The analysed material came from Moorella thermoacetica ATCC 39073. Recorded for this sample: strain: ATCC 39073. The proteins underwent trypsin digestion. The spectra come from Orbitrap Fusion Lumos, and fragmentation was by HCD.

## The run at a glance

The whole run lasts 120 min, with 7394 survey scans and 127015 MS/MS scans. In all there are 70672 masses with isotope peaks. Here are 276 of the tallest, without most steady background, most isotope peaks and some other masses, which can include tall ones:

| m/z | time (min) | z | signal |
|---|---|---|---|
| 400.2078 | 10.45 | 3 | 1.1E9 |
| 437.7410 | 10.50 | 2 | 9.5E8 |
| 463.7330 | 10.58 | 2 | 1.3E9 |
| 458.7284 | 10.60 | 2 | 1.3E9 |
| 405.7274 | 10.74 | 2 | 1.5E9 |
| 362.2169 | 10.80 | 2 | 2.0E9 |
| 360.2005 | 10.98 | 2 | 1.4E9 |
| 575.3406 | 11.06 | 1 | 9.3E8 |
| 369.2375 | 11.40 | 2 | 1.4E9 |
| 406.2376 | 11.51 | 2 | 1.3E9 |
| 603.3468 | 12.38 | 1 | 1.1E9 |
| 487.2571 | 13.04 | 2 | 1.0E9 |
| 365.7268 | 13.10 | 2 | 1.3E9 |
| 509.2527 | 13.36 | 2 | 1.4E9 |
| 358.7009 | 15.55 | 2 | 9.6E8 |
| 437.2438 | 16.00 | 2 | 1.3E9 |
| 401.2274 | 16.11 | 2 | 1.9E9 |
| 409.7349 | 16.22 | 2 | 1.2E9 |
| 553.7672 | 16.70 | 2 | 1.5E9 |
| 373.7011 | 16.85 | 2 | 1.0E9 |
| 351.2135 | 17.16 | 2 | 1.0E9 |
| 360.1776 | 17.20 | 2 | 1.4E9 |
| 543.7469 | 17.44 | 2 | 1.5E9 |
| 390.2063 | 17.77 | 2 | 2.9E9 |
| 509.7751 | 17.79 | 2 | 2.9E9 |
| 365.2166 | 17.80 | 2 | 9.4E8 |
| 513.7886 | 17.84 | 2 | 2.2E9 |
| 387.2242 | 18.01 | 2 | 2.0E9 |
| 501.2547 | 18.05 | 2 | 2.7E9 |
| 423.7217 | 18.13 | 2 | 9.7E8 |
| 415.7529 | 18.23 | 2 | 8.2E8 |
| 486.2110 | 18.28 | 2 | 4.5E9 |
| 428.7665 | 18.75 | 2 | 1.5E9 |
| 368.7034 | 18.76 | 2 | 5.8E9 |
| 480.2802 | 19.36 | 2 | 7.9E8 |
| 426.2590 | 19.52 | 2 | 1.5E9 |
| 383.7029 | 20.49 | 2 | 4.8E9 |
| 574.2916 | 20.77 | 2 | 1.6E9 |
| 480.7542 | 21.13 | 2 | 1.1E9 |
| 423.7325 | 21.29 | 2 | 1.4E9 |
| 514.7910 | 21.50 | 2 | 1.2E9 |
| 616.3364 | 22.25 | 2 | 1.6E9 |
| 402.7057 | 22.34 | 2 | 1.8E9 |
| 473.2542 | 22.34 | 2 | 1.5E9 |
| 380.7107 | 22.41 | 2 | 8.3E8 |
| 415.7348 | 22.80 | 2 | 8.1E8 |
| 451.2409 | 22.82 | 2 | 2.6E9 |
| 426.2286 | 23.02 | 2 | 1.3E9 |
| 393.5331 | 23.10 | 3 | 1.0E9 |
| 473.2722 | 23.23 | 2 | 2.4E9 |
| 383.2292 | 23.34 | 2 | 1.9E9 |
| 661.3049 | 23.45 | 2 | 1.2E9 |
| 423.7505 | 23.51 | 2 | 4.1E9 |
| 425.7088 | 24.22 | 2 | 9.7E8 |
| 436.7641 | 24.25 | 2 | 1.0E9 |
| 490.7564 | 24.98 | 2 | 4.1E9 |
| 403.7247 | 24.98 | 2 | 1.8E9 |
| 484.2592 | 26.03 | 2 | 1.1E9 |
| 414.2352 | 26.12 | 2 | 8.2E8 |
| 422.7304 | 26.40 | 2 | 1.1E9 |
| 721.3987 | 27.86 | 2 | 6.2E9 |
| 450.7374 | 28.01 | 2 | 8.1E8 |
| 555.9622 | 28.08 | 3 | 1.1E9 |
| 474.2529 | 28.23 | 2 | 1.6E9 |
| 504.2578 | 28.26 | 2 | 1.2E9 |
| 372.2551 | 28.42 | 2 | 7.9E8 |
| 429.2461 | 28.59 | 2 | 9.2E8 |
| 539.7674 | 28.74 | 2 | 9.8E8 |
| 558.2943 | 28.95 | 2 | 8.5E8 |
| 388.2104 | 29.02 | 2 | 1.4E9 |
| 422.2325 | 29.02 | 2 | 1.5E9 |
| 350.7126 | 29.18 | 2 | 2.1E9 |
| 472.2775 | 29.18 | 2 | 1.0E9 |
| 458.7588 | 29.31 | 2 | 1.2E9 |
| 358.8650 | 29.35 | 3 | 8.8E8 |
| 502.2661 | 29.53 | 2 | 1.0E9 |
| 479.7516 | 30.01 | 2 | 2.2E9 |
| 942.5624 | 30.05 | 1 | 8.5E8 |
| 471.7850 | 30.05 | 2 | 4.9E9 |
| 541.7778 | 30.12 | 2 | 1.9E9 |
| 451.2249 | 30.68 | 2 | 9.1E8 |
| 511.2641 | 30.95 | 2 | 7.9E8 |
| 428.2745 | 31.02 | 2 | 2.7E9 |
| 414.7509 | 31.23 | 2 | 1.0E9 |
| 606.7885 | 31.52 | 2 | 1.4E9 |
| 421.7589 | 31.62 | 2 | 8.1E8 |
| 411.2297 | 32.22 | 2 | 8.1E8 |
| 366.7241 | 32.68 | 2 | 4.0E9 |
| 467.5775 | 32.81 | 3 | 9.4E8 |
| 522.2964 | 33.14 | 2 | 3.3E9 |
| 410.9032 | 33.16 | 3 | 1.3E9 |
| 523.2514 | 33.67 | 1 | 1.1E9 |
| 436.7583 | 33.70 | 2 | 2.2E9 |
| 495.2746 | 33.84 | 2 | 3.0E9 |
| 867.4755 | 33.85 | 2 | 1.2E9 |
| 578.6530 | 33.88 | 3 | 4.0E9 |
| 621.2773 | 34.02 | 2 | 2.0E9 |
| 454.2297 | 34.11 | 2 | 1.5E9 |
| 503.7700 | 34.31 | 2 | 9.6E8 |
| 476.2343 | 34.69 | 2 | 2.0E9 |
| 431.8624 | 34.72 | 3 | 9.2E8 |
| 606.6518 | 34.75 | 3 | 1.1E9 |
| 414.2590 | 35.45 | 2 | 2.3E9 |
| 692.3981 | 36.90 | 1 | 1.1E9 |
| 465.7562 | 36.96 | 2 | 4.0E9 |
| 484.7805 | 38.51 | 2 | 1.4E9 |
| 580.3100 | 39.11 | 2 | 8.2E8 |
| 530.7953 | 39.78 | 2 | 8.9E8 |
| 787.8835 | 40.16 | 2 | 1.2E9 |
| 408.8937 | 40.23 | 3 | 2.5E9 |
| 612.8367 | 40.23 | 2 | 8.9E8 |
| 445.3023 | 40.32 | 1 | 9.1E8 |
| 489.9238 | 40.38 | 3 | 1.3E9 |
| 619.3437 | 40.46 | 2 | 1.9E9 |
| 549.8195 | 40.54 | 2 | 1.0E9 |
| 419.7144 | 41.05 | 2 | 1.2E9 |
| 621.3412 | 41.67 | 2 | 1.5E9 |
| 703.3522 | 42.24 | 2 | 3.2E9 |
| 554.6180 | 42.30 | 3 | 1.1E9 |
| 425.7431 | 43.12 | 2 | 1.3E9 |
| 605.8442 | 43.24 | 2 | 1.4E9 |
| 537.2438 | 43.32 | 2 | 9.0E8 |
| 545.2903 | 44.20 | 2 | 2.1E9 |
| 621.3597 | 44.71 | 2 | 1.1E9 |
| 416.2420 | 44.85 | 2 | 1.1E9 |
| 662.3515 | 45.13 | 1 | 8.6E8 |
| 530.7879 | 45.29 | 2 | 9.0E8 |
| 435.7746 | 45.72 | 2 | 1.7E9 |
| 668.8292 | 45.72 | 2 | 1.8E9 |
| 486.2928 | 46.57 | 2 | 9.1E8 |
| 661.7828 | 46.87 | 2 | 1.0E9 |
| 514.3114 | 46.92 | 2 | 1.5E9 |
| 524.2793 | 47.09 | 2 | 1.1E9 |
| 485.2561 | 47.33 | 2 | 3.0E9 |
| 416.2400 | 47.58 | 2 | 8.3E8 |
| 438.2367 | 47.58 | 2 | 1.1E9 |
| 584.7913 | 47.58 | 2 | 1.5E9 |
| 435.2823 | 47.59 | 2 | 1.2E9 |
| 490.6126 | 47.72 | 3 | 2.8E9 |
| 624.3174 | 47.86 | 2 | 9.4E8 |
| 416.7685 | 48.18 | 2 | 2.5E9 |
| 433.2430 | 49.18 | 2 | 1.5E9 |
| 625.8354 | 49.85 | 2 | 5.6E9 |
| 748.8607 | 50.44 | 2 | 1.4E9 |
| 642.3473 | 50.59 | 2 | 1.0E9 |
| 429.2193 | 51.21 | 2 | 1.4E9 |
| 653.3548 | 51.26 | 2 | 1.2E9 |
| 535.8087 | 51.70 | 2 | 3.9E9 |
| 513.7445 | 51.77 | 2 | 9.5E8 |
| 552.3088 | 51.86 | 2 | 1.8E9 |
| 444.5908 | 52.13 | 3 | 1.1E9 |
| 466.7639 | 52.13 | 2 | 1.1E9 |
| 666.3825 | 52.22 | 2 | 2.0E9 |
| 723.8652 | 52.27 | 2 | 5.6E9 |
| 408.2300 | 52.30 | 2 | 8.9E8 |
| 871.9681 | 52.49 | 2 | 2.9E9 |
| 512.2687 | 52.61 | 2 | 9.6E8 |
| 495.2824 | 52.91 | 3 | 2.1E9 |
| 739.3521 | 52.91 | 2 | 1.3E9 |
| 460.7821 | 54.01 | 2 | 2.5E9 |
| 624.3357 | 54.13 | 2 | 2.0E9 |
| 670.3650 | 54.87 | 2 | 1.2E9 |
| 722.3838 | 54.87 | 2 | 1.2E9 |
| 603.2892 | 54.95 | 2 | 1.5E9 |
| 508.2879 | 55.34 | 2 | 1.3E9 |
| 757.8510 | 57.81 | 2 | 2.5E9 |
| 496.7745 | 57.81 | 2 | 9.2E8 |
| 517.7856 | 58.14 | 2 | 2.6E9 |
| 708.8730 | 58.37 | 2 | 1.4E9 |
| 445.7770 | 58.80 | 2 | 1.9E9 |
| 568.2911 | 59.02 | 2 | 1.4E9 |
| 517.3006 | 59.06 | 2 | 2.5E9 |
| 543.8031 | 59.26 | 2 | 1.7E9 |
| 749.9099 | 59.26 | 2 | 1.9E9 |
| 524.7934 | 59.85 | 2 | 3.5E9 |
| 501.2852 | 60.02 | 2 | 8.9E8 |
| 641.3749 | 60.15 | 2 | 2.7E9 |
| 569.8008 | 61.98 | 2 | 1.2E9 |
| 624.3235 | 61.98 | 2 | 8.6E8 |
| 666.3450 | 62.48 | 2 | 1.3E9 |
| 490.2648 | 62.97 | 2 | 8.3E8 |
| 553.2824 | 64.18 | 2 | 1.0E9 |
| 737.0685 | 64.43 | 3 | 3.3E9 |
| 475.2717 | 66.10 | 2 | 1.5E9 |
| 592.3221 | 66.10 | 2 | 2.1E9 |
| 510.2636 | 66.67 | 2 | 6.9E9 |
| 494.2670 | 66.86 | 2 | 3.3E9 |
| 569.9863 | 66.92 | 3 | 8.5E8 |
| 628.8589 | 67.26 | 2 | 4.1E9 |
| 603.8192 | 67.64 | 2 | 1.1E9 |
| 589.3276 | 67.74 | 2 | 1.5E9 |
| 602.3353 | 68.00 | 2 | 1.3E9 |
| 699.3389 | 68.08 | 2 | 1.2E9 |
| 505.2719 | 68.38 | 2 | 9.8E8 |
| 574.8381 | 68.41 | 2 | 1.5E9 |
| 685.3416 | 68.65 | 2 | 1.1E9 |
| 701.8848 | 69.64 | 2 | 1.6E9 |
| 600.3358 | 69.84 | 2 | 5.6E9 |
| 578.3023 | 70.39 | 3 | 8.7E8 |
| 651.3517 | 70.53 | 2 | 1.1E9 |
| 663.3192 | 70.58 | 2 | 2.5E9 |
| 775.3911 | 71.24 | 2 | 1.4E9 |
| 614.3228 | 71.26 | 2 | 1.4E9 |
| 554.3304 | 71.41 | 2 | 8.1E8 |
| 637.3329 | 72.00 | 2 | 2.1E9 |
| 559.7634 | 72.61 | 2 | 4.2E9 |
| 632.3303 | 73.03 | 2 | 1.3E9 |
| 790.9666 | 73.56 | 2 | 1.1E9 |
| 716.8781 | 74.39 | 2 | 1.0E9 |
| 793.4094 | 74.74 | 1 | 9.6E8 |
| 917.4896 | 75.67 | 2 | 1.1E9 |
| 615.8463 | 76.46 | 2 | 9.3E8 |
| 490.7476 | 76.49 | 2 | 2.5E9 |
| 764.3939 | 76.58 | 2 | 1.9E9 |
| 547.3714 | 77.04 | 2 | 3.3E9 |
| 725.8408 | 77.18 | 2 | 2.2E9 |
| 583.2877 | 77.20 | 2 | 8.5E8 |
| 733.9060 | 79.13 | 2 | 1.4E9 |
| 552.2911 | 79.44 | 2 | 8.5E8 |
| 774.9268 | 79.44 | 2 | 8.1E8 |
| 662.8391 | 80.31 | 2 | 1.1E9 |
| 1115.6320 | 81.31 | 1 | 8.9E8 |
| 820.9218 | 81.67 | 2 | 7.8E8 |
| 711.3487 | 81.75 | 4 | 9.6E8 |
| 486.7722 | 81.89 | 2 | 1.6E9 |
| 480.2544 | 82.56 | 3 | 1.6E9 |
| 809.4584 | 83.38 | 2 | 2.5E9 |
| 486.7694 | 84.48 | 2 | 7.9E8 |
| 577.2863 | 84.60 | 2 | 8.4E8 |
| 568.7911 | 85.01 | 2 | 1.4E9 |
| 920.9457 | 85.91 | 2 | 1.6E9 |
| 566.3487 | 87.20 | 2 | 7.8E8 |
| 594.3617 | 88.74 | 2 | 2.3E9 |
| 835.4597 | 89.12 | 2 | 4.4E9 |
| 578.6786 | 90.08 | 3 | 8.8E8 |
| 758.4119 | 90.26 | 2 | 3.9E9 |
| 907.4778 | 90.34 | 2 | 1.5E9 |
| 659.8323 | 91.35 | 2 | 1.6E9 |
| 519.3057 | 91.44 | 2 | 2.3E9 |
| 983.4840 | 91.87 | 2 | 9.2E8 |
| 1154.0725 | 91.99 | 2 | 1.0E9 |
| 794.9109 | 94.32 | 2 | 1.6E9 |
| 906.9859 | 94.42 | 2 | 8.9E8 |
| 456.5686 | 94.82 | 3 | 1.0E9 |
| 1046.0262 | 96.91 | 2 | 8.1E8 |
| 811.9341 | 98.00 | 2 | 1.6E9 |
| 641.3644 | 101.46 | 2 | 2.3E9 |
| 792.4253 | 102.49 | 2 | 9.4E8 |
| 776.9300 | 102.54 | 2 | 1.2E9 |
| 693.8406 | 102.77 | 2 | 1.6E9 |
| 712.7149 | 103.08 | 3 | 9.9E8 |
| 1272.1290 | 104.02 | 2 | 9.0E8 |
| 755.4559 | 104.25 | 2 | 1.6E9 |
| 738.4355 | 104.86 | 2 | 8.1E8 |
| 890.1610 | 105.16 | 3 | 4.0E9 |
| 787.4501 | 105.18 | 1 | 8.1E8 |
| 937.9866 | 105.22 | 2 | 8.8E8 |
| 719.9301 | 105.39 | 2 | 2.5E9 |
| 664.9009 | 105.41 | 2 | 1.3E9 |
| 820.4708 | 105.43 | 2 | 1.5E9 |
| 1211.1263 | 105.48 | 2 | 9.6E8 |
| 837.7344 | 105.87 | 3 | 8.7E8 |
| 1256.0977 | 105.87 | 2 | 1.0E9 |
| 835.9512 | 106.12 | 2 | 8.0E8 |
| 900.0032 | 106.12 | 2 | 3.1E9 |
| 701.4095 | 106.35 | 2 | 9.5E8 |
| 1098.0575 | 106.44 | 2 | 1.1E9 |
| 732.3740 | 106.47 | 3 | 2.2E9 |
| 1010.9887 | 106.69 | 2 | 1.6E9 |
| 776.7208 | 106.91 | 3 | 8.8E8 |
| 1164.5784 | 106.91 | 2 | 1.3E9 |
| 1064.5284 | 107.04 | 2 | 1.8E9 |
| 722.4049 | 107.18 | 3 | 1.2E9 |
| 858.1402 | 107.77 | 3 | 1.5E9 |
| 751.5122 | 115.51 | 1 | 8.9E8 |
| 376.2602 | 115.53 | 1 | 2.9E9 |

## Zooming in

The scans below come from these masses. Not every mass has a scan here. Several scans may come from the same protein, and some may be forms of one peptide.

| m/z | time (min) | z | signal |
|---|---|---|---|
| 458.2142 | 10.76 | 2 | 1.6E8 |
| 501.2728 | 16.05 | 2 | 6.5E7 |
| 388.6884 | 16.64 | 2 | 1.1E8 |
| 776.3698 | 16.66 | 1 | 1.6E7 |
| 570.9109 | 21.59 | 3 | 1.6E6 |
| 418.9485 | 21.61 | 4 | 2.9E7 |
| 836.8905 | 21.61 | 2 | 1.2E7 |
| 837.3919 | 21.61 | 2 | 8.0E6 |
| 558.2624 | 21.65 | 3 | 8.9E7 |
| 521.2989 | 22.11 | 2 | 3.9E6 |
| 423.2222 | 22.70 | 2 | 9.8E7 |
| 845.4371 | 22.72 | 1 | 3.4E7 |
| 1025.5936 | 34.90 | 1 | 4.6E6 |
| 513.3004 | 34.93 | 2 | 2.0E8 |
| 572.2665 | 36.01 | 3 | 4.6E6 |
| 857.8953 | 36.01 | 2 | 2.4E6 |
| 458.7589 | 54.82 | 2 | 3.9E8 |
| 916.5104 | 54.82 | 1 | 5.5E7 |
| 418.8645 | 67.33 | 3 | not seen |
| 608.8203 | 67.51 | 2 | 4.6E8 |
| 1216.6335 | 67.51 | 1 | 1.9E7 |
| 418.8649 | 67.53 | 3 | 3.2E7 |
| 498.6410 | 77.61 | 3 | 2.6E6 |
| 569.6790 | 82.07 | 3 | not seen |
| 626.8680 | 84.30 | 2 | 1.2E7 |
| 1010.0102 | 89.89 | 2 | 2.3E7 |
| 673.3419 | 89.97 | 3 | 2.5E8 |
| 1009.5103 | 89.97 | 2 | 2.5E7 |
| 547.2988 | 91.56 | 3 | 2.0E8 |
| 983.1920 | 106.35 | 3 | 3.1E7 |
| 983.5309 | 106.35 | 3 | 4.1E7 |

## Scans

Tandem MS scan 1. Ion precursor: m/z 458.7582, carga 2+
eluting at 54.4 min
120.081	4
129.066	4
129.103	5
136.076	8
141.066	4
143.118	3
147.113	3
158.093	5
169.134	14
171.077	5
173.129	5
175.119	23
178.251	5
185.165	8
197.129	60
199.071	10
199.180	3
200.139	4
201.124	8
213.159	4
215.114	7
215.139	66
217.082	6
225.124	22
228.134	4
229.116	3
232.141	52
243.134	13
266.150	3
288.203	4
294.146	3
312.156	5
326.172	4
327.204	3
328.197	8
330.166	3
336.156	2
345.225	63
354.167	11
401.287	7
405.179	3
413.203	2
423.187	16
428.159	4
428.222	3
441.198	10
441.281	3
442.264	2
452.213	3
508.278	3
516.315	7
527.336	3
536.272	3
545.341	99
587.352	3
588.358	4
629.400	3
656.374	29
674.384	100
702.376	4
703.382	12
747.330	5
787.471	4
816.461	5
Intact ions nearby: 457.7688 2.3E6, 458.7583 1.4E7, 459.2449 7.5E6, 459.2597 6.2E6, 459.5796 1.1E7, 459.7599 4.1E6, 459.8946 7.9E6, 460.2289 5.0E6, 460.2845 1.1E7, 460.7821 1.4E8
Top candidate: ELESLLGR
ID confidence: 99%
Identified fragments: 175.119 y1 | 232.141 y2 | 345.225 y3 | 545.341 y5 | 674.384 y6 | 787.471 y7 | 243.134 b2 | 158.093 y1-NH3 | 215.114 y2-NH3 | 328.197 y3-NH3 | 441.281 y4-NH3 | 527.336 y5-H2O | 656.374 y6-H2O | 225.124 b2-H2O | 354.167 b3-H2O | 441.198 b4-H2O | 215.139 a2 | 173.129 internal SL-CO | 199.071 internal ES-H2O | 201.124 internal SL | 217.082 internal ES | 312.156 internal LES-H2O | 330.166 internal LES
Another precursor seems to contribute: KPDQYDLDLIR, charge 3, m/z 459.25; its peaks: 288.203 y2 | 401.287 y3 | 516.315 y4 | 629.400 y5 | 747.330 b6

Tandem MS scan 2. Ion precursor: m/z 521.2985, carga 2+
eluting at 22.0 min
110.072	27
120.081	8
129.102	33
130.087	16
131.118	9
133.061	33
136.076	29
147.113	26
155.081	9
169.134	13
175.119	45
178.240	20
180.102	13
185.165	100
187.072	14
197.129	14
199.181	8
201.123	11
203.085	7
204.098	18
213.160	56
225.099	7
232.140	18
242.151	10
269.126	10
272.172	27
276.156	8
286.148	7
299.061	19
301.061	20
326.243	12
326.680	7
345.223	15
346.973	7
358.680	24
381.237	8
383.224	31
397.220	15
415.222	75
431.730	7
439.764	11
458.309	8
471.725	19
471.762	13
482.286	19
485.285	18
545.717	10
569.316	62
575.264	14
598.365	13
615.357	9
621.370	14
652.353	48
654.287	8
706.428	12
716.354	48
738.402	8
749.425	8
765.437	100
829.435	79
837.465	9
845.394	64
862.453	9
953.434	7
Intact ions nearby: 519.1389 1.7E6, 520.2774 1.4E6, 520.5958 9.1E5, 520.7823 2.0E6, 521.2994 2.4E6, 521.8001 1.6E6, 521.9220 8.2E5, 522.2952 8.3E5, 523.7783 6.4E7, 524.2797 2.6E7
Top candidate: VILM(ox)SHLGR
ID confidence: 99%
Identified fragments: 175.119 y1 | 232.140 y2 | 345.223 y3 | 482.286 y4 | 569.316 y5 | 716.354 y6 | 358.680 y6++ | 829.435 y7 | 415.222 y7++ | 471.762 y8++ | 213.160 b2 | 326.243 b3 | 276.156 y5-H2O++ | 652.353 y6-CH4SO | 326.680 y6-CH4SO++ | 765.437 y7-CH4SO | 383.224 y7-CH4SO++ | 439.764 y8-CH4SO++ | 185.165 a2 | 225.099 internal SH | 110.072 H immonium

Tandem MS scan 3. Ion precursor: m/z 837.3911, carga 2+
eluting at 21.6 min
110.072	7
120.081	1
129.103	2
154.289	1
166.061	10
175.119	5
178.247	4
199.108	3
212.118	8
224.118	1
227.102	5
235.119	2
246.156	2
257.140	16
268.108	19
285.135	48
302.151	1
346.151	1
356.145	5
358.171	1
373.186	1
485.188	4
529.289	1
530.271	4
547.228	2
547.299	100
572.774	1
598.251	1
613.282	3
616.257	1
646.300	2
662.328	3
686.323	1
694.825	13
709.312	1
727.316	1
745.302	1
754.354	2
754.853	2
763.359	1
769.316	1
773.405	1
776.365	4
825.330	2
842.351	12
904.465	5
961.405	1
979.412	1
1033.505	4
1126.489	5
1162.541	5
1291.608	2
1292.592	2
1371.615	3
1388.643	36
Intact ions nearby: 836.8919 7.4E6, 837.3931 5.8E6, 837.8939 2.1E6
Top candidate: FHPEEEKNDPGFAR via the M+1 peak
ID confidence: 99%
Identified fragments: 175.119 y1 | 246.156 y2 | 547.299 y5 | 662.328 y6 | 776.365 y7 | 904.465 y8 | 1033.505 y9 | 1162.541 y10 | 646.300 y11++ | 1388.643 y12 | 694.825 y12++ | 763.359 y13++ | 285.135 b2 | 769.316 b6 | 1126.489 b9 | 530.271 y5-NH3 | 572.774 y10-H2O++ | 1371.615 y12-NH3 | 754.354 y13-H2O++ | 257.140 a2 | 199.108 internal PE-CO | 227.102 internal PE | 235.119 internal HP | 302.151 internal PGF | 356.145 internal PEE | 358.171 internal KND | 373.186 internal PGFA | 485.188 internal PEEE | 613.282 internal PEEEK | 110.072 H immonium | 120.081 F immonium | 754.853 y13-H2O++ M+1

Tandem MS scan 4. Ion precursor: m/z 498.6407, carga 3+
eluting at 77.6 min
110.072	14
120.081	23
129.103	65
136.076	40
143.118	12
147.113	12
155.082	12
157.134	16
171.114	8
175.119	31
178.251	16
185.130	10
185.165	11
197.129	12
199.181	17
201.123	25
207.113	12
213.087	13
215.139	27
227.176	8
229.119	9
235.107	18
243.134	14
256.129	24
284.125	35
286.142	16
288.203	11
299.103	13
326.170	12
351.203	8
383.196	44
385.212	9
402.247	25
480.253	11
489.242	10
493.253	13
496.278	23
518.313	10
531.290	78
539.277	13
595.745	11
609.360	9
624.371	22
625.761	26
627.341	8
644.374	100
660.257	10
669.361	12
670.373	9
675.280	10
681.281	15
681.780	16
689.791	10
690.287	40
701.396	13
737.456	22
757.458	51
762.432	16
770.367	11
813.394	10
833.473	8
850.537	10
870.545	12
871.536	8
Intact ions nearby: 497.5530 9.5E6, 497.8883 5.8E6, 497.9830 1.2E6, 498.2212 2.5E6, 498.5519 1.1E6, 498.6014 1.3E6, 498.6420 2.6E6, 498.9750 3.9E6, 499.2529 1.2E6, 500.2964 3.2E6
Top candidate: LKPGEVLLLENLR
ID confidence: 99%
Identified fragments: 175.119 y1 | 288.203 y2 | 402.247 y3 | 531.290 y4 | 644.374 y5 | 757.458 y6 | 870.545 y7 | 624.371 b6 | 737.456 b7 | 850.537 b8 | 284.125 internal PGE | 286.142 internal GEV | 383.196 internal PGEV | 496.278 internal PGEVL | 609.360 internal PGEVLL

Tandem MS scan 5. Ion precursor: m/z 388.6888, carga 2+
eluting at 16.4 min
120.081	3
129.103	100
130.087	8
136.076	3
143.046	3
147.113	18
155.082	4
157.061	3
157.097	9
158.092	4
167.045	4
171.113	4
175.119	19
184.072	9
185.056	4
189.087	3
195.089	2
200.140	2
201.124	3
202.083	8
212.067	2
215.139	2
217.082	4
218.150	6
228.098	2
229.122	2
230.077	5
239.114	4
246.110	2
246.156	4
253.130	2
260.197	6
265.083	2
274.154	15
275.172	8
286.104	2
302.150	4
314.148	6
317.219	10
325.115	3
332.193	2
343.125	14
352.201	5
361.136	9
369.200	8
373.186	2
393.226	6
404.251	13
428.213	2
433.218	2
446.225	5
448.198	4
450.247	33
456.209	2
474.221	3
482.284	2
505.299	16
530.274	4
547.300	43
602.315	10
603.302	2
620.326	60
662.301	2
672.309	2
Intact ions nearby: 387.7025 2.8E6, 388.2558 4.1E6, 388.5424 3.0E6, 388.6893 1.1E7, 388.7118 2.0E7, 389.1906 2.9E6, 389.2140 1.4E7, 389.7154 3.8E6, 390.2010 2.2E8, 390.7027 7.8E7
Top candidate: NDPGFAR
ID confidence: 85%
Identified fragments: 175.119 y1 | 246.156 y2 | 393.226 y3 | 450.247 y4 | 547.300 y5 | 274.154 y5++ | 230.077 b2 | 158.092 y1-NH3 | 433.218 y4-NH3 | 530.274 y5-NH3 | 212.067 b2-H2O | 202.083 a2 | 302.150 internal PGF | 373.186 internal PGFA | 120.081 F immonium
Another precursor seems to contribute: GVDTSGLK, charge 2, m/z 388.71; its peaks: 147.113 y1 | 157.097 b2 | 260.197 y2 | 317.219 y3 | 404.251 y4 | 505.299 y5 | 620.326 y6

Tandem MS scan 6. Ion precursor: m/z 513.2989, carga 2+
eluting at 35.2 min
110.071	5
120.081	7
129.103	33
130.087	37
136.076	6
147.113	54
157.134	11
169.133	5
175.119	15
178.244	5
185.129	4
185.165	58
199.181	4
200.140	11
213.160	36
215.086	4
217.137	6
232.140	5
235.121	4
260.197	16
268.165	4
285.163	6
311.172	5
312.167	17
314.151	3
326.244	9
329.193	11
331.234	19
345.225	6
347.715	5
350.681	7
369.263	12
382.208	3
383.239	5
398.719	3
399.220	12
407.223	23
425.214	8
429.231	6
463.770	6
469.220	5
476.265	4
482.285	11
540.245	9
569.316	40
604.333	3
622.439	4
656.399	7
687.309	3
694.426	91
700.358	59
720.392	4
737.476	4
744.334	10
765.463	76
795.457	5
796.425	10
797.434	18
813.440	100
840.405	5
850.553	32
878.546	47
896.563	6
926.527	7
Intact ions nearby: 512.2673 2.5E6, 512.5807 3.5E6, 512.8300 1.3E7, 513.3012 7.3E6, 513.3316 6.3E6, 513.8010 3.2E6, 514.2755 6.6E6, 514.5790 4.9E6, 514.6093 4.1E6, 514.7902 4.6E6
Against scan 2, the neutral mass is about 16.00 Da lighter. Shared peaks include that scan's b2, b3, y1, y2, y3, y4 and y5. Shifted by that mass, divided by the ion's charge: that scan's y6 to 700.358, y6++ to 350.681, y7 to 813.440, y7++ to 407.223, y8++ to 463.770.
Top candidate: VILMSHLGR
ID confidence: 99%
Identified fragments: 175.119 y1 | 232.140 y2 | 345.225 y3 | 482.285 y4 | 569.316 y5 | 285.163 y5++ | 700.358 y6 | 350.681 y6++ | 813.440 y7 | 407.223 y7++ | 926.527 y8 | 463.770 y8++ | 213.160 b2 | 326.244 b3 | 185.165 a2 | 469.220 internal LMSH | 110.071 H immonium

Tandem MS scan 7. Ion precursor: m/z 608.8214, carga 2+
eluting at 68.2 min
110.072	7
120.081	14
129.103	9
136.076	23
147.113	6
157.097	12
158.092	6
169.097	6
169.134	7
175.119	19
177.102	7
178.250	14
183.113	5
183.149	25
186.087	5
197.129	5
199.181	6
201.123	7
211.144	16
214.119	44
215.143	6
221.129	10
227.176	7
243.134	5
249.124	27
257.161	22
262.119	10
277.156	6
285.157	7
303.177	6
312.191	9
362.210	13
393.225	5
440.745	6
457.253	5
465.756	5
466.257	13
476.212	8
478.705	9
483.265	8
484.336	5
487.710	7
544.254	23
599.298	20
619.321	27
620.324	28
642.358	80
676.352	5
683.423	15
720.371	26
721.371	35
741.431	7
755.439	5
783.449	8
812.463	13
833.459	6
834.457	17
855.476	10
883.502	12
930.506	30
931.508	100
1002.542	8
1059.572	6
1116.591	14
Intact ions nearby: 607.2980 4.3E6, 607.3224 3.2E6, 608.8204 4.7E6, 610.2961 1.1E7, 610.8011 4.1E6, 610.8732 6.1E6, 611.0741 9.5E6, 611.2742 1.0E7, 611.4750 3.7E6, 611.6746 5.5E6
Top candidate: VDFNVPLEAGR
ID confidence: 99%
Identified fragments: 175.119 y1 | 303.177 y3 | 642.358 y6 | 741.431 y7 | 855.476 y8 | 1002.542 y9 | 476.212 b4 | 158.092 y1-NH3 | 362.210 y7-H2O++ | 120.081 F immonium

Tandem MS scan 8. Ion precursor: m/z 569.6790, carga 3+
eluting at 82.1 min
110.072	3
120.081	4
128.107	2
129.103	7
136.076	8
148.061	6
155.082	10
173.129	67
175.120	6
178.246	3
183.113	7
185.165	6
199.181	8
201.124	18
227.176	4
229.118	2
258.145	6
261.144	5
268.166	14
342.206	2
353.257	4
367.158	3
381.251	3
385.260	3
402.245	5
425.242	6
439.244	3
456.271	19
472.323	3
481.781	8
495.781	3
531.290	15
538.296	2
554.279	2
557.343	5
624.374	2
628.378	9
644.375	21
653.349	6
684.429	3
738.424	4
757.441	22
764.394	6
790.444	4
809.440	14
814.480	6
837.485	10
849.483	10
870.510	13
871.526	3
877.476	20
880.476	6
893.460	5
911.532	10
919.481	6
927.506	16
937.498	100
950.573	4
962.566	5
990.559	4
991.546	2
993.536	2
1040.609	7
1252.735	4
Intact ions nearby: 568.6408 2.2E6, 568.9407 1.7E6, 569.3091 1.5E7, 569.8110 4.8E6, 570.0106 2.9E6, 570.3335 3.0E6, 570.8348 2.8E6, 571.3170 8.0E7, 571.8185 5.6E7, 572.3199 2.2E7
Relative to scan 4, the neutral mass is about 213.11 Da heavier. Recurring here: scan 4's y1, y3, y4 and y5. Moved by the same mass: that scan's b6 to 837.485 (b9 here), b7 to 950.573 (b10 here).
Top candidate: AAALKPGEVLLLENLR
ID confidence: 90%
Identified fragments: 175.120 y1 | 402.245 y3 | 531.290 y4 | 644.375 y5 | 1252.735 y11 | 738.424 b8 | 837.485 b9 | 950.573 b10 | 268.166 b6-NH3++

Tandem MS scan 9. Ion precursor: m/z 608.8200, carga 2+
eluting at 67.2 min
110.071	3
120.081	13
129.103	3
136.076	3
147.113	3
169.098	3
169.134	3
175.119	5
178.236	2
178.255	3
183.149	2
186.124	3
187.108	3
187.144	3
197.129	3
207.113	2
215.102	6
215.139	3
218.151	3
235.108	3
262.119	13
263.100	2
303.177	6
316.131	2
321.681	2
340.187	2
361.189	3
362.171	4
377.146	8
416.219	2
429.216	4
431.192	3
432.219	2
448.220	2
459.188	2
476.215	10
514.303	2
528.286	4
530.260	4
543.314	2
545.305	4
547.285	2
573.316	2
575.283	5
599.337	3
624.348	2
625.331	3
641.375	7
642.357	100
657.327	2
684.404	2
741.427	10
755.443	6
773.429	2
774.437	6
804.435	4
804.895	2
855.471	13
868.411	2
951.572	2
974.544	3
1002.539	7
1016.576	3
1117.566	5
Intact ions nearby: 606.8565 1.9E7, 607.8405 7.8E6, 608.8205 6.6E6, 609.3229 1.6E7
The same precursor as scan 7. Shared peaks include scan 7's b4, y1, y3, y6, y7, y8 and y9.
Top candidate: VDFNVPLEAGR
ID confidence: 99%
Identified fragments: 175.119 y1 | 303.177 y3 | 432.219 y4 | 545.305 y5 | 642.357 y6 | 321.681 y6++ | 741.427 y7 | 855.471 y8 | 1002.539 y9 | 1117.566 y10 | 215.102 b2 | 362.171 b3 | 476.215 b4 | 575.283 b5 | 624.348 y6-H2O | 625.331 y6-NH3 | 459.188 b4-NH3 | 187.108 a2 | 448.220 a4 | 547.285 a5 | 169.134 internal VP-CO | 197.129 internal VP | 235.108 internal DF-CO | 262.119 internal FN | 263.100 internal DF | 340.187 internal PLE | 361.189 internal FNV | 377.146 internal DFN | 120.081 F immonium

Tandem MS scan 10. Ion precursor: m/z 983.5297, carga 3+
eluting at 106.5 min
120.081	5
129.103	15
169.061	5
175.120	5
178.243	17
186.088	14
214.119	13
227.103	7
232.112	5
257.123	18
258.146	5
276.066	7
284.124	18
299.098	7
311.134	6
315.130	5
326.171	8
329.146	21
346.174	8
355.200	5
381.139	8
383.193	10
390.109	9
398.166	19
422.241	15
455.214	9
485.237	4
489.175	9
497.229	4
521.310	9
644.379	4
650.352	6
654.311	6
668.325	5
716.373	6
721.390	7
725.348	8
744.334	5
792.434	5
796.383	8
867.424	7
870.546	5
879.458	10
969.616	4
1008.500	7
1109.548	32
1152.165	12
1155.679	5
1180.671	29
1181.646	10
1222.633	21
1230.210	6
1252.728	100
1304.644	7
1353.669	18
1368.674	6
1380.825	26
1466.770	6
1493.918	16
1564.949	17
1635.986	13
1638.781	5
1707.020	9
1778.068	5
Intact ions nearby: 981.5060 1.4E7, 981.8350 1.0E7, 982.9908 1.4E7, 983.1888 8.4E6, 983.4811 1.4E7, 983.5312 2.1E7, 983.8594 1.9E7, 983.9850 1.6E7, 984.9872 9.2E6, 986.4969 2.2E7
Top candidate: VNDC(cam)VGPEVEAAAAALKPGEVLLLENLR via the M+1 peak
ID confidence: 99%
Identified fragments: 175.120 y1 | 644.379 y5 | 870.546 y7 | 969.616 y8 | 1155.679 y10 | 1252.728 y11 | 1380.825 y12 | 1493.918 y13 | 1564.949 y14 | 1635.986 y15 | 1707.020 y16 | 1778.068 y17 | 1152.165 y22++ | 1180.671 y23++ | 1230.210 y24++ | 214.119 b2 | 329.146 b3 | 489.175 b4 | 311.134 b3-H2O | 227.103 internal PE | 276.066 internal DC(cam) | 284.124 internal GPE | 326.171 internal PEV | 383.193 internal VGPE | 390.109 internal NDC(cam) | 455.214 internal PEVE

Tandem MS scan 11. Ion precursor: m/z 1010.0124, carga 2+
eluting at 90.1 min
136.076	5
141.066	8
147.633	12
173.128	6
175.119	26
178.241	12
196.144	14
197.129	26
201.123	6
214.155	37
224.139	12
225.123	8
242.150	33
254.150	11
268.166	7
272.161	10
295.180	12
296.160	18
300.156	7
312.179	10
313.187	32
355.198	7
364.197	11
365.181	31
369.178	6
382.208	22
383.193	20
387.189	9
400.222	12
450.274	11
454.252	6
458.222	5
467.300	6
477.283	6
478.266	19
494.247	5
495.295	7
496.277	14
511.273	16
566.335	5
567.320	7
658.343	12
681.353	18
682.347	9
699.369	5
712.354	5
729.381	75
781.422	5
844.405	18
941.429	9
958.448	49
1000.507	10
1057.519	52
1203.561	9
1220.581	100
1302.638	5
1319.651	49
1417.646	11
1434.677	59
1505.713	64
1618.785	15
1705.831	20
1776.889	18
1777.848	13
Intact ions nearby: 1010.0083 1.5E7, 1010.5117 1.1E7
Top candidate: QLASLADVYVNDAFGAAHR via the M+1 peak
ID confidence: 99%
Identified fragments: 175.119 y1 | 312.179 y2 | 454.252 y4 | 511.273 y5 | 658.343 y6 | 729.381 y7 | 844.405 y8 | 958.448 y9 | 1057.519 y10 | 1220.581 y11 | 1319.651 y12 | 1434.677 y13 | 1505.713 y14 | 1618.785 y15 | 1705.831 y16 | 242.150 b2 | 313.187 b3 | 400.222 b4 | 699.369 b7 | 494.247 y5-NH3 | 712.354 y7-NH3 | 941.429 y9-NH3 | 1203.561 y11-NH3 | 1417.646 y13-NH3 | 224.139 b2-H2O | 225.123 b2-NH3 | 295.180 b3-H2O | 296.160 b3-NH3 | 382.208 b4-H2O | 383.193 b4-NH3 | 495.295 b5-H2O | 496.277 b5-NH3 | 566.335 b6-H2O | 567.320 b6-NH3 | 681.353 b7-H2O | 682.347 b7-NH3 | 214.155 a2 | 1000.507 precursor-H2O++ | 173.128 internal SL-CO | 201.123 internal SL | 254.150 internal LAS-H2O | 272.161 internal LAS | 300.156 internal LAD | 387.189 internal SLAD | 136.076 Y immonium

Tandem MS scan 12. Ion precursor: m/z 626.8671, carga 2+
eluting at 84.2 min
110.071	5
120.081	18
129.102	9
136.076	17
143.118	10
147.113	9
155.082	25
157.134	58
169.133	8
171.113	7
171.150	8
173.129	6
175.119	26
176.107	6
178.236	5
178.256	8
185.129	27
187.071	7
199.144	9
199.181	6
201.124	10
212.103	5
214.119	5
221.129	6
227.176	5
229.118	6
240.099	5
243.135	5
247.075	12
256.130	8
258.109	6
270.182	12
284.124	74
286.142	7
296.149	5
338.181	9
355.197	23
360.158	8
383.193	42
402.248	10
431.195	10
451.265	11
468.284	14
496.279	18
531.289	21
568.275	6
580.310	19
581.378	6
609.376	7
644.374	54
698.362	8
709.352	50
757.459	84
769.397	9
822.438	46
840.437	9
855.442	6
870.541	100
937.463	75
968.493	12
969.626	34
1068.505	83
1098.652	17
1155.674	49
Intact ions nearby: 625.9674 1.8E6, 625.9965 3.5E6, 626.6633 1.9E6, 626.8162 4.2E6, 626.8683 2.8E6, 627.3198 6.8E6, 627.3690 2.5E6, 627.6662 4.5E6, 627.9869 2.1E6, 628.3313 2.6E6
Compared with scan 4, this peptide measures about 241.18 Da lighter. Shared peaks include scan 4's y1, y3, y4, y5, y6 and y7. Shifted by that mass: scan 4's b6 to 383.193 (b4 here), b7 to 496.279 (b5 here).
Top candidate: PGEVLLLENLR
ID confidence: 99%
Identified fragments: 175.119 y1 | 402.248 y3 | 531.289 y4 | 644.374 y5 | 757.459 y6 | 870.541 y7 | 1098.652 y9 | 1155.674 y10 | 155.082 b2 | 284.124 b3 | 383.193 b4 | 496.279 b5 | 256.130 a3 | 355.197 a4 | 468.284 a5 | 187.071 internal GE | 199.181 internal LL-CO | 201.124 internal EV-CO | 227.176 internal LL | 229.118 internal EV | 243.135 internal LE | 286.142 internal GEV

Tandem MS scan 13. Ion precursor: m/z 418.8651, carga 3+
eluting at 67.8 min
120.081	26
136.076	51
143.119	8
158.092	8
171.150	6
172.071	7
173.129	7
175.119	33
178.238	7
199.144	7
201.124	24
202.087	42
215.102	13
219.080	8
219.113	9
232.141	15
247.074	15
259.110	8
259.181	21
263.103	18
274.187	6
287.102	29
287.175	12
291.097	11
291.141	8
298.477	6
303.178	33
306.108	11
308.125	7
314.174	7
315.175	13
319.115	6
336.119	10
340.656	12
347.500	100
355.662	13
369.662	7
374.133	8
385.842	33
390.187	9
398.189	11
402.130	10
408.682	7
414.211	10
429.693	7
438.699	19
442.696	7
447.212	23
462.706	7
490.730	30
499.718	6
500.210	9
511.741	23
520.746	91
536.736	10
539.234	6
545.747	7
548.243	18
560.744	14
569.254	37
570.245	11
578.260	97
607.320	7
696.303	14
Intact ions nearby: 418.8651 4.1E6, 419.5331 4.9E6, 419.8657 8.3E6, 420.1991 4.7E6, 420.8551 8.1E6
Against scan 9, this peptide measures about 37.95 Da heavier. The peaks in common include scan 9's b2, y1 and y3. Shifted by that mass, divided by the ion's charge: that scan's y6++ to 340.656.
Top candidate: VDFNVPLEAGR with a calcium ion in place of two protons (+37.947 Da); the site is not settled
ID confidence: 90%
Identified fragments: 175.119 y1 | 232.141 y2 | 303.178 y3 | 340.656 y6++ | 390.187 y7++ | 447.212 y8++ | 298.477 y8+++ | 520.746 y9++ | 347.500 y9+++ | 578.260 y10++ | 385.842 y10+++ | 215.102 b2 | 158.092 y1-NH3 | 438.699 y8-NH3++ | 511.741 y9-H2O++ | 569.254 y10-H2O++ | 120.081 F immonium

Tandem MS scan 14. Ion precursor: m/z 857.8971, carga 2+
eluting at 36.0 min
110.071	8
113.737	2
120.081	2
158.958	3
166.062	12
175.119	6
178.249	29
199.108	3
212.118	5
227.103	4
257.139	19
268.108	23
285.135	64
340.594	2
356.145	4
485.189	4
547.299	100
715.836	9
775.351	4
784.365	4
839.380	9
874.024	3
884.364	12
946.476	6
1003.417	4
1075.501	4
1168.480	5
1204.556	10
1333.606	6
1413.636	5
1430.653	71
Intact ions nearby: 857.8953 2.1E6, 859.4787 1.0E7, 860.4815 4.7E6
Relative to scan 5, the neutral mass is about 938.42 Da heavier. Recurring here: scan 5's y1 and y5. Shifted by that mass: scan 5's b2 to 1168.480 (b9 here).
Top candidate: FHPEEEK(ac)NDPGFAR
ID confidence: 85%
Identified fragments: 175.119 y1 | 547.299 y5 | 946.476 y8 | 1204.556 y10 | 1333.606 y11 | 1430.653 y12 | 715.836 y12++ | 784.365 y13++ | 285.135 b2 | 1168.480 b9 | 1413.636 y12-NH3 | 775.351 y13-H2O++ | 257.139 a2 | 199.108 internal PE-CO | 227.103 internal PE | 356.145 internal PEE | 485.189 internal PEEE | 110.071 H immonium | 120.081 F immonium

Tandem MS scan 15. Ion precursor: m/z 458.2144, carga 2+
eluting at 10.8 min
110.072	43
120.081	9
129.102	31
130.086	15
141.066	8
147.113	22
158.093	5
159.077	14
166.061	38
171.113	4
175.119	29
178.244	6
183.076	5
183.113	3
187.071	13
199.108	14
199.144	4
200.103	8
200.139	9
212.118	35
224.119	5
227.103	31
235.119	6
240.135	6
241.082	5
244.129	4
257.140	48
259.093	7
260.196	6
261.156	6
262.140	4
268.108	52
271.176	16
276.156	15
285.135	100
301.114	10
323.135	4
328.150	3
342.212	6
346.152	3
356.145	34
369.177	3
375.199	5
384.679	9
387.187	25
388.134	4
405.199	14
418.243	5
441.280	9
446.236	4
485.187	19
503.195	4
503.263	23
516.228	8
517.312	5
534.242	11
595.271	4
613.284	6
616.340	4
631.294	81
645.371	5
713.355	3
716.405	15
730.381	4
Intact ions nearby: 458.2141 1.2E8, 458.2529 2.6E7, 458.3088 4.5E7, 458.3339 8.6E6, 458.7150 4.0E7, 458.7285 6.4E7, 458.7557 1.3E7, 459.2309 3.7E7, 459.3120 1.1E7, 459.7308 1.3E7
Against scan 14, the neutral mass is about 799.37 Da lighter. Shared peaks include scan 14's b2. Shifted by that mass, divided by the ion's charge: scan 14's y8 to 147.113 (y1 here), y10 to 405.199 (y3 here), y11 to 534.242 (y4 here), y12 to 631.294 (y5 here), y13++ to 384.679 (y6++ here).
Top candidate: FHPEEEK
ID confidence: 99%
Identified fragments: 147.113 y1 | 276.156 y2 | 405.199 y3 | 534.242 y4 | 631.294 y5 | 384.679 y6++ | 285.135 b2 | 129.102 y1-H2O | 130.086 y1-NH3 | 387.187 y3-H2O | 516.228 y4-H2O | 613.284 y5-H2O | 257.140 a2 | 199.108 internal PE-CO | 227.103 internal PE | 235.119 internal HP | 241.082 internal EE-H2O | 259.093 internal EE | 356.145 internal PEE | 388.134 internal EEE | 485.187 internal PEEE | 110.072 H immonium | 120.081 F immonium
Another precursor seems to contribute: GENIGANNK, charge 2, m/z 458.73; its peaks: 187.071 b2 | 261.156 y2 | 301.114 b3 | 375.199 y3 | 446.236 y4 | 616.340 y6 | 730.381 y7

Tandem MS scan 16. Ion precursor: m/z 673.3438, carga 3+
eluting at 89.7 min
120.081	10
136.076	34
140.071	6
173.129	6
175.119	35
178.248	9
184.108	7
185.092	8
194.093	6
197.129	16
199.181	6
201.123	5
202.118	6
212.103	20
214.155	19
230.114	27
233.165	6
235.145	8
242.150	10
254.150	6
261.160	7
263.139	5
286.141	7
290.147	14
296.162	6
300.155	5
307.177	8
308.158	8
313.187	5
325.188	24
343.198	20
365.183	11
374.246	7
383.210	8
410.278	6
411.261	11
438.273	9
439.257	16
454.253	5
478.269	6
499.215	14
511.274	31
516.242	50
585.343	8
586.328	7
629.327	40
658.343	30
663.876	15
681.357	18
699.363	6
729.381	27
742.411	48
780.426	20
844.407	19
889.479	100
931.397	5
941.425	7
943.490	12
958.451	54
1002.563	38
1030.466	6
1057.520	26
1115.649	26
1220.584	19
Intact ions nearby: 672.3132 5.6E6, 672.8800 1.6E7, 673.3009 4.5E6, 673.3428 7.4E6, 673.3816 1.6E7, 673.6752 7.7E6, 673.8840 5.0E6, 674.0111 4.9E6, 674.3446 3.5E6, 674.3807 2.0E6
Top candidate: QLASLADVYVNDAFGAAHR
ID confidence: 99%
Identified fragments: 175.119 y1 | 454.253 y4 | 511.274 y5 | 658.343 y6 | 729.381 y7 | 844.407 y8 | 958.451 y9 | 1057.520 y10 | 1220.584 y11 | 242.150 b2 | 313.187 b3 | 699.363 b7 | 941.425 y9-NH3 | 296.162 b3-NH3 | 681.357 b7-H2O | 780.426 b8-H2O | 943.490 b9-H2O | 214.155 a2 | 286.141 internal ADV | 300.155 internal LAD | 120.081 F immonium | 136.076 Y immonium
Another precursor seems to contribute: QTLIFIIPEDR, charge 2, m/z 672.88; its peaks: 230.114 b2 | 290.147 y2 | 343.198 b3 | 516.242 y4 | 629.327 y5 | 742.411 y6 | 889.479 y7 | 1002.563 y8 | 1115.649 y9

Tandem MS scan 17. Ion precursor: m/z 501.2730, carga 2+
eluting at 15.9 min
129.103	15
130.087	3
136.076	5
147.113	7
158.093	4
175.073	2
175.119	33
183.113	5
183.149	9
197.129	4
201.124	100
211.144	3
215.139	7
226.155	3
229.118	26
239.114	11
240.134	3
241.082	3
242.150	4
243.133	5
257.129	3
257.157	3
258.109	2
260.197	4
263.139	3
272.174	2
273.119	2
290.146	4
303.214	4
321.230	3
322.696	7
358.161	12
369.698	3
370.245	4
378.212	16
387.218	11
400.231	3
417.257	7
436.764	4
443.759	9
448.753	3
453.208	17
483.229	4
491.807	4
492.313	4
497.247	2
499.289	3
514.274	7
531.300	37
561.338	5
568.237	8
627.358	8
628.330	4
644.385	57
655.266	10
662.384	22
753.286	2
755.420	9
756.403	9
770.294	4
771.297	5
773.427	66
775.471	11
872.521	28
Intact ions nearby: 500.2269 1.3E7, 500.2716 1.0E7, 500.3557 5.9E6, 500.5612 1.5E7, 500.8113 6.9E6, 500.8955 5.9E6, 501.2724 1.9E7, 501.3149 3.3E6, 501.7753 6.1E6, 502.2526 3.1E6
Top candidate: DLELNNKR
ID confidence: 99%
Identified fragments: 175.119 y1 | 303.214 y2 | 417.257 y3 | 531.300 y4 | 644.385 y5 | 322.696 y5++ | 773.427 y6 | 387.218 y6++ | 443.759 y7++ | 229.118 b2 | 358.161 b3 | 158.093 y1-NH3 | 400.231 y3-NH3 | 514.274 y4-NH3 | 627.358 y5-NH3 | 755.420 y6-H2O | 756.403 y6-NH3 | 378.212 y6-H2O++ | 201.124 a2 | 215.139 internal LE-CO | 243.133 internal LE

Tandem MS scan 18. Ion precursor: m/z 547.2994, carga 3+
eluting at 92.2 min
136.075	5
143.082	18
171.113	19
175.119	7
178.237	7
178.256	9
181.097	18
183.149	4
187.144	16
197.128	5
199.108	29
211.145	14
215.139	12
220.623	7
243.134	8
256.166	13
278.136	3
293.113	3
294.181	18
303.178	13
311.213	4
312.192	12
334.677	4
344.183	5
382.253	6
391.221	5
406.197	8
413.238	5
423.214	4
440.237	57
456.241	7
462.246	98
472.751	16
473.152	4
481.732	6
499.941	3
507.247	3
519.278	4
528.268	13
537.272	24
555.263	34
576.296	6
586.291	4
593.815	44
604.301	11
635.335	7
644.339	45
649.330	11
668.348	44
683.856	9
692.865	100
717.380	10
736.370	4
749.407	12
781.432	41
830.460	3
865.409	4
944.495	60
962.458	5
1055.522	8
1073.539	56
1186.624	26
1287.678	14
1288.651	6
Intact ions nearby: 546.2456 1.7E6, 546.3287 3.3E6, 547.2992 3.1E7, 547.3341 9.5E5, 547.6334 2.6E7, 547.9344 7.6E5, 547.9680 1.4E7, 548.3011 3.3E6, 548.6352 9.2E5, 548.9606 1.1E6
Top candidate: AALPTIEYLLDHGAR
ID confidence: 99%
Identified fragments: 175.119 y1 | 303.178 y3 | 440.237 y4 | 220.623 y4++ | 555.263 y5 | 278.136 y5++ | 668.348 y6 | 334.677 y6++ | 781.432 y7 | 391.221 y7++ | 944.495 y8 | 472.751 y8++ | 1073.539 y9 | 537.272 y9++ | 1186.624 y10 | 593.815 y10++ | 1287.678 y11 | 644.339 y11++ | 692.865 y12++ | 462.246 y12+++ | 749.407 y13++ | 499.941 y13+++ | 143.082 b2 | 256.166 b3 | 423.214 y4-NH3 | 1055.522 y9-H2O | 528.268 y9-H2O++ | 635.335 y11-H2O++ | 683.856 y12-H2O++ | 171.113 internal PT-CO | 181.097 internal PT-H2O | 183.149 internal LP-CO | 187.144 internal TI-CO | 197.128 internal TI-H2O | 199.108 internal PT | 211.145 internal LP | 215.139 internal TI | 243.134 internal IE | 293.113 internal EY | 294.181 internal LPT-H2O | 312.192 internal LPT | 344.183 internal TIE | 406.197 internal IEY | 507.247 internal TIEY | 519.278 internal IEYL | 604.301 internal PTIEY | 717.380 internal PTIEYL | 136.075 Y immonium

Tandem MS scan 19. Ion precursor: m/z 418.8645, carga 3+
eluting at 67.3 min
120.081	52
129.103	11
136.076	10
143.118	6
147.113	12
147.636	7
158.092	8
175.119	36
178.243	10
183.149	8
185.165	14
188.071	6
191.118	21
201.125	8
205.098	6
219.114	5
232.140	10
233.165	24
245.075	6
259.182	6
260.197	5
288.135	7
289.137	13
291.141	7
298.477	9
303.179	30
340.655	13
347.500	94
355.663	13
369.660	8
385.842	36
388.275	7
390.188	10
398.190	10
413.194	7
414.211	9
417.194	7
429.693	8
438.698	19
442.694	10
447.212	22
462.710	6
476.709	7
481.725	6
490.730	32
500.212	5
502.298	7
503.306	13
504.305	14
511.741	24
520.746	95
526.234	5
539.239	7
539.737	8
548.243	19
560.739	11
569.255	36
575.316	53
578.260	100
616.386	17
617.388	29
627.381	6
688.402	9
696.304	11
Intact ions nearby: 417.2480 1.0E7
The same precursor as scan 13. Recurring here: scan 13's y6++, y7++, y8++, y8+++, y9++, y9+++, y10++ and y10+++.
Top candidate: VDFNVPLEAGR, carrying a calcium ion in place of two protons (+37.947 Da) at an undetermined site
ID confidence: 90%
Identified fragments: 175.119 y1 | 232.140 y2 | 303.179 y3 | 340.655 y6++ | 390.188 y7++ | 447.212 y8++ | 298.477 y8+++ | 520.746 y9++ | 347.500 y9+++ | 578.260 y10++ | 385.842 y10+++ | 158.092 y1-NH3 | 438.698 y8-NH3++ | 511.741 y9-H2O++ | 569.255 y10-H2O++ | 413.194 precursor-NH3+++ | 120.081 F immonium

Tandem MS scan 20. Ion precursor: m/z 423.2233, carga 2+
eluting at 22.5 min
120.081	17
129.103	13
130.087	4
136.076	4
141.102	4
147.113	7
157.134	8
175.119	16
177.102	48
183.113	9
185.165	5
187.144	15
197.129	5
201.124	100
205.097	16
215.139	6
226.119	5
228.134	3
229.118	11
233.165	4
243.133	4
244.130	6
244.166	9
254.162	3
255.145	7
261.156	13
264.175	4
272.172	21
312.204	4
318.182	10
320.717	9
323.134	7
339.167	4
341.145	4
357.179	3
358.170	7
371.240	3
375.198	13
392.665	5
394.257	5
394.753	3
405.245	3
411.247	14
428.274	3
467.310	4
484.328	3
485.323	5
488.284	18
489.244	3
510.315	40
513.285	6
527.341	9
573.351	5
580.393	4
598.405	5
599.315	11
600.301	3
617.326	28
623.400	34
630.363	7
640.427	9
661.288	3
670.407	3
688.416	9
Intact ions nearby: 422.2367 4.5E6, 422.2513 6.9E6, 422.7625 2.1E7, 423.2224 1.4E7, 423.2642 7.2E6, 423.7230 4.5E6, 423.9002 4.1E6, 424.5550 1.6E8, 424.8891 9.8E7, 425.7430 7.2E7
Relative to scan 17, this peptide measures about 156.10 Da lighter. Shared peaks include scan 17's b2. Shifted by that mass: scan 17's y2 to 147.113 (y1 here), y3 to 261.156 (y2 here), y4 to 375.198 (y3 here), y5 to 488.284 (y4 here), y6 to 617.326 (y5 here).
Top candidate: DLELNNK
ID confidence: 95%
Identified fragments: 147.113 y1 | 261.156 y2 | 375.198 y3 | 488.284 y4 | 617.326 y5 | 229.118 b2 | 129.103 y1-H2O | 130.087 y1-NH3 | 244.130 y2-NH3 | 358.170 y3-NH3 | 599.315 y5-H2O | 600.301 y5-NH3 | 201.124 a2 | 339.167 internal ELN-H2O | 357.179 internal ELN
Another precursor seems to contribute: GFLVRPR, charge 2, m/z 422.76; its peaks: 175.119 y1 | 205.097 b2 | 272.172 y2 | 318.182 b3 | 428.274 y3 | 527.341 y4 | 573.351 b5 | 640.427 y5 | 670.407 b6

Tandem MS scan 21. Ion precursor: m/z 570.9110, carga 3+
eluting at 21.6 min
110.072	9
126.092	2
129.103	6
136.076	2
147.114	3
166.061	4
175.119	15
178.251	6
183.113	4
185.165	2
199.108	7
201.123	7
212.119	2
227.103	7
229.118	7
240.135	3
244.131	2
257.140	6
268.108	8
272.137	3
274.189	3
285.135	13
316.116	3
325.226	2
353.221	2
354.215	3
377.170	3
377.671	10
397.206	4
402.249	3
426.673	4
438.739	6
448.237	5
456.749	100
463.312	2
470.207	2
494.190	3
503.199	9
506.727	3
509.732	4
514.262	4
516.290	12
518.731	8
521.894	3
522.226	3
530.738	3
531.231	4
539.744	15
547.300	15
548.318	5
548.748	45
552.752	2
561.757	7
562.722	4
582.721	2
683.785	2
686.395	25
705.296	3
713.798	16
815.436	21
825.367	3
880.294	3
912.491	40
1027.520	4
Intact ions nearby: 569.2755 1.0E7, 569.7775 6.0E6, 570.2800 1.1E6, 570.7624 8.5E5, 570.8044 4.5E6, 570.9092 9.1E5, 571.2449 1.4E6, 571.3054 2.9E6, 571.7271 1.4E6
Top candidate: FHPEEEKNDPGFAR, carrying a calcium ion in place of two protons (+37.947 Da) at an undetermined site
ID confidence: 30%
Identified fragments: 175.119 y1 | 547.300 y5 | 713.798 y12++ | 285.135 b2 | 582.721 b9++ | 257.140 a2 | 110.072 H immonium

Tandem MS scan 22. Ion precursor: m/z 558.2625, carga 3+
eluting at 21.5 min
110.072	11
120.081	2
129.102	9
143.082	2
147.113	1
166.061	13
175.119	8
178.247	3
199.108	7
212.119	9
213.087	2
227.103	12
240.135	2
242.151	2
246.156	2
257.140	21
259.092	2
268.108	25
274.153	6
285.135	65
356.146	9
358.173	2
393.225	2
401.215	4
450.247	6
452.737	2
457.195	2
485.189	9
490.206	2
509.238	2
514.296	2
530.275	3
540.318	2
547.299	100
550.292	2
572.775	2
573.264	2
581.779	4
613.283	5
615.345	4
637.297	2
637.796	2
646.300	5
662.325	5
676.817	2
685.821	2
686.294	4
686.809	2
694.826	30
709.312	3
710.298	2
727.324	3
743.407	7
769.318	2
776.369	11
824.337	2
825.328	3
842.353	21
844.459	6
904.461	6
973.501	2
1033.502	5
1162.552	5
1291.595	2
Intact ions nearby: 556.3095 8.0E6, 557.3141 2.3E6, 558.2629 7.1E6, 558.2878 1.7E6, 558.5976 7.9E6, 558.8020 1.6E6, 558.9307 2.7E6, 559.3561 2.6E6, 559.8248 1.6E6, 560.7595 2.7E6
Compared with scan 14, the neutral mass is about 42.01 Da lighter. Shared peaks include scan 14's b2, y1 and y5. Shifted by that mass, divided by the ion's charge: scan 14's y8 to 904.461, y10 to 1162.552, y11 to 1291.595, y12++ to 694.826.
Top candidate: FHPEEEKNDPGFAR
ID confidence: 99%
Identified fragments: 175.119 y1 | 246.156 y2 | 393.225 y3 | 450.247 y4 | 547.299 y5 | 274.153 y5++ | 662.325 y6 | 776.369 y7 | 904.461 y8 | 452.737 y8++ | 1033.502 y9 | 1162.552 y10 | 581.779 y10++ | 1291.595 y11 | 646.300 y11++ | 694.826 y12++ | 509.238 y13+++ | 285.135 b2 | 769.318 b6 | 530.275 y5-NH3 | 572.775 y10-H2O++ | 573.264 y10-NH3++ | 637.297 y11-H2O++ | 685.821 y12-H2O++ | 257.140 a2 | 199.108 internal PE-CO | 213.087 internal DP | 227.103 internal PE | 259.092 internal EE | 356.146 internal PEE | 358.173 internal KND | 485.189 internal PEEE | 613.283 internal PEEEK | 727.324 internal PEEEKN | 110.072 H immonium | 120.081 F immonium | 637.796 y11-H2O++ M+1
Another precursor seems to contribute: AAETGATLPER, charge 2, m/z 558.29; its peaks: 143.082 b2 | 401.215 y3 | 514.296 y4 | 615.345 y5 | 743.407 y7 | 973.501 y9

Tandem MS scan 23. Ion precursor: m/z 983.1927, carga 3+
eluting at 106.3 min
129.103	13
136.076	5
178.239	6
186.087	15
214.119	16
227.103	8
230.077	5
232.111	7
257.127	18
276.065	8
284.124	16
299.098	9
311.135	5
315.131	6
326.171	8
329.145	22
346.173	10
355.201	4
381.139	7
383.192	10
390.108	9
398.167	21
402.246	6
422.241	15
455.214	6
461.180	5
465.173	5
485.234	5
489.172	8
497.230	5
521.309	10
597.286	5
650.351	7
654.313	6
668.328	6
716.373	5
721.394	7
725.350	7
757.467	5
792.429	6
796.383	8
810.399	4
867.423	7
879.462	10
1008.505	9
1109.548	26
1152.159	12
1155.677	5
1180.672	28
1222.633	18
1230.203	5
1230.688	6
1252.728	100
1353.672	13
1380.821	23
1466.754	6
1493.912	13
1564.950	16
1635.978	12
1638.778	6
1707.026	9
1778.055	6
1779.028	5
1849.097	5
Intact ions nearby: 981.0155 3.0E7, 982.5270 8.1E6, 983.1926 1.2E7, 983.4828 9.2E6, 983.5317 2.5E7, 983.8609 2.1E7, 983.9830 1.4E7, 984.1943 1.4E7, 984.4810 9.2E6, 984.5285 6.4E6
Against scan 12, the neutral mass is about 1694.84 Da heavier. The peaks in common include scan 12's y3, y6 and y10.
Top candidate: VNDC(cam)VGPEVEAAAAALKPGEVLLLENLR
ID confidence: 99%
Identified fragments: 402.246 y3 | 757.467 y6 | 1155.677 y10 | 1252.728 y11 | 1380.821 y12 | 1493.912 y13 | 1564.950 y14 | 1635.978 y15 | 1707.026 y16 | 1778.055 y17 | 1849.097 y18 | 1152.159 y22++ | 1180.672 y23++ | 1230.203 y24++ | 214.119 b2 | 329.145 b3 | 489.172 b4 | 311.135 b3-H2O | 461.180 a4 | 227.103 internal PE | 230.077 internal ND | 276.065 internal DC(cam) | 284.124 internal GPE | 326.171 internal PEV | 383.192 internal VGPE | 390.108 internal NDC(cam) | 455.214 internal PEVE | 597.286 internal PEVEAA
Another precursor seems to contribute: GQAAGDLMITESAAEVFQK, charge 2, m/z 983.48; its peaks: 186.087 b2 | 257.127 b3 | 422.241 y3 | 521.309 y4 | 650.351 y5 | 721.394 y6 | 792.429 y7 | 879.462 y8 | 1008.505 y9 | 1109.548 y10 | 1222.633 y11 | 1353.672 y12 | 1466.754 y13

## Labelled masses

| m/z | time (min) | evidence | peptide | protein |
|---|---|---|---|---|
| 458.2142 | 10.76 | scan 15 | FHPEEEK | pgk |
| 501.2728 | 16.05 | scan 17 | DLELNNKR | pgk |
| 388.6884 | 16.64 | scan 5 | NDPGFAR | pgk |
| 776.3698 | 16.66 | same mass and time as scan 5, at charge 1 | NDPGFAR | pgk |
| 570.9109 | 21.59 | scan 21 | FHPEEEKNDPGFAR with a calcium ion in place of two protons (+37.947 Da) (unlocalised) (only a guess) | pgk, if the peptide is right |
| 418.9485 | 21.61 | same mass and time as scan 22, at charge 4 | FHPEEEKNDPGFAR | pgk |
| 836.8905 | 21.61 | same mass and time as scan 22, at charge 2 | FHPEEEKNDPGFAR | pgk |
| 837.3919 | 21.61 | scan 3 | FHPEEEKNDPGFAR via the M+1 peak | pgk |
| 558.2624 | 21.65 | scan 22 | FHPEEEKNDPGFAR | pgk |
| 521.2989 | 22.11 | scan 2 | VILM(ox)SHLGR | pgk |
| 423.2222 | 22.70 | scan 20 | DLELNNK | pgk |
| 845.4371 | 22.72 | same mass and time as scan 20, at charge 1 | DLELNNK | pgk |
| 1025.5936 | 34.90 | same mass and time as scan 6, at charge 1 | VILMSHLGR | pgk |
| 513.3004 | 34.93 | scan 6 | VILMSHLGR | pgk |
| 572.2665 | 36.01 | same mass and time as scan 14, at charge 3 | FHPEEEK(ac)NDPGFAR | pgk |
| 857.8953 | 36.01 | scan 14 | FHPEEEK(ac)NDPGFAR | pgk |
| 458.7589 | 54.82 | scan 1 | ELESLLGR | pgk |
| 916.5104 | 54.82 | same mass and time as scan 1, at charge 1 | ELESLLGR | pgk |
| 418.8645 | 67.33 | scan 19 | VDFNVPLEAGR and a calcium ion in place of two protons (+37.947 Da), position not fixed by the fragments | pgk |
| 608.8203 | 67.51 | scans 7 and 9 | VDFNVPLEAGR | pgk |
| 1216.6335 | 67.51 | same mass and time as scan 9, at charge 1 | VDFNVPLEAGR | pgk |
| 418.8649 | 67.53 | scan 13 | VDFNVPLEAGR, carrying a calcium ion in place of two protons (+37.947 Da) at an undetermined site | pgk |
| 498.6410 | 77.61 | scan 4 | LKPGEVLLLENLR | pgk |
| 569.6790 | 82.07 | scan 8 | AAALKPGEVLLLENLR | pgk |
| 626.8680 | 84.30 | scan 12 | PGEVLLLENLR | pgk |
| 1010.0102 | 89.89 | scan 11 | QLASLADVYVNDAFGAAHR via the M+1 peak | pgk |
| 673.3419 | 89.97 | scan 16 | QLASLADVYVNDAFGAAHR | pgk |
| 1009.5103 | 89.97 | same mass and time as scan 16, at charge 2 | QLASLADVYVNDAFGAAHR | pgk |
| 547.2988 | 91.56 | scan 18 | AALPTIEYLLDHGAR | pgk |
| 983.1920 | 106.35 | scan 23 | VNDC(cam)VGPEVEAAAAALKPGEVLLLENLR | pgk |
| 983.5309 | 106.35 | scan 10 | VNDC(cam)VGPEVEAAAAALKPGEVLLLENLR via the M+1 peak | pgk |

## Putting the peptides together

- Scans 1, 2, 3, 4, 5, 6, 7, 8, 9, 10, 11, 12, 13, 14, 15, 16, 17, 18, 19, 20, 22 and 23: 14 peptides of Phosphoglycerate kinase (pgk, Q2RLU1). These scans cover residues 8-15, 20-30, 39-62, 79-86 and 91-151 of its 393 residues. Scan 21 may belong here too.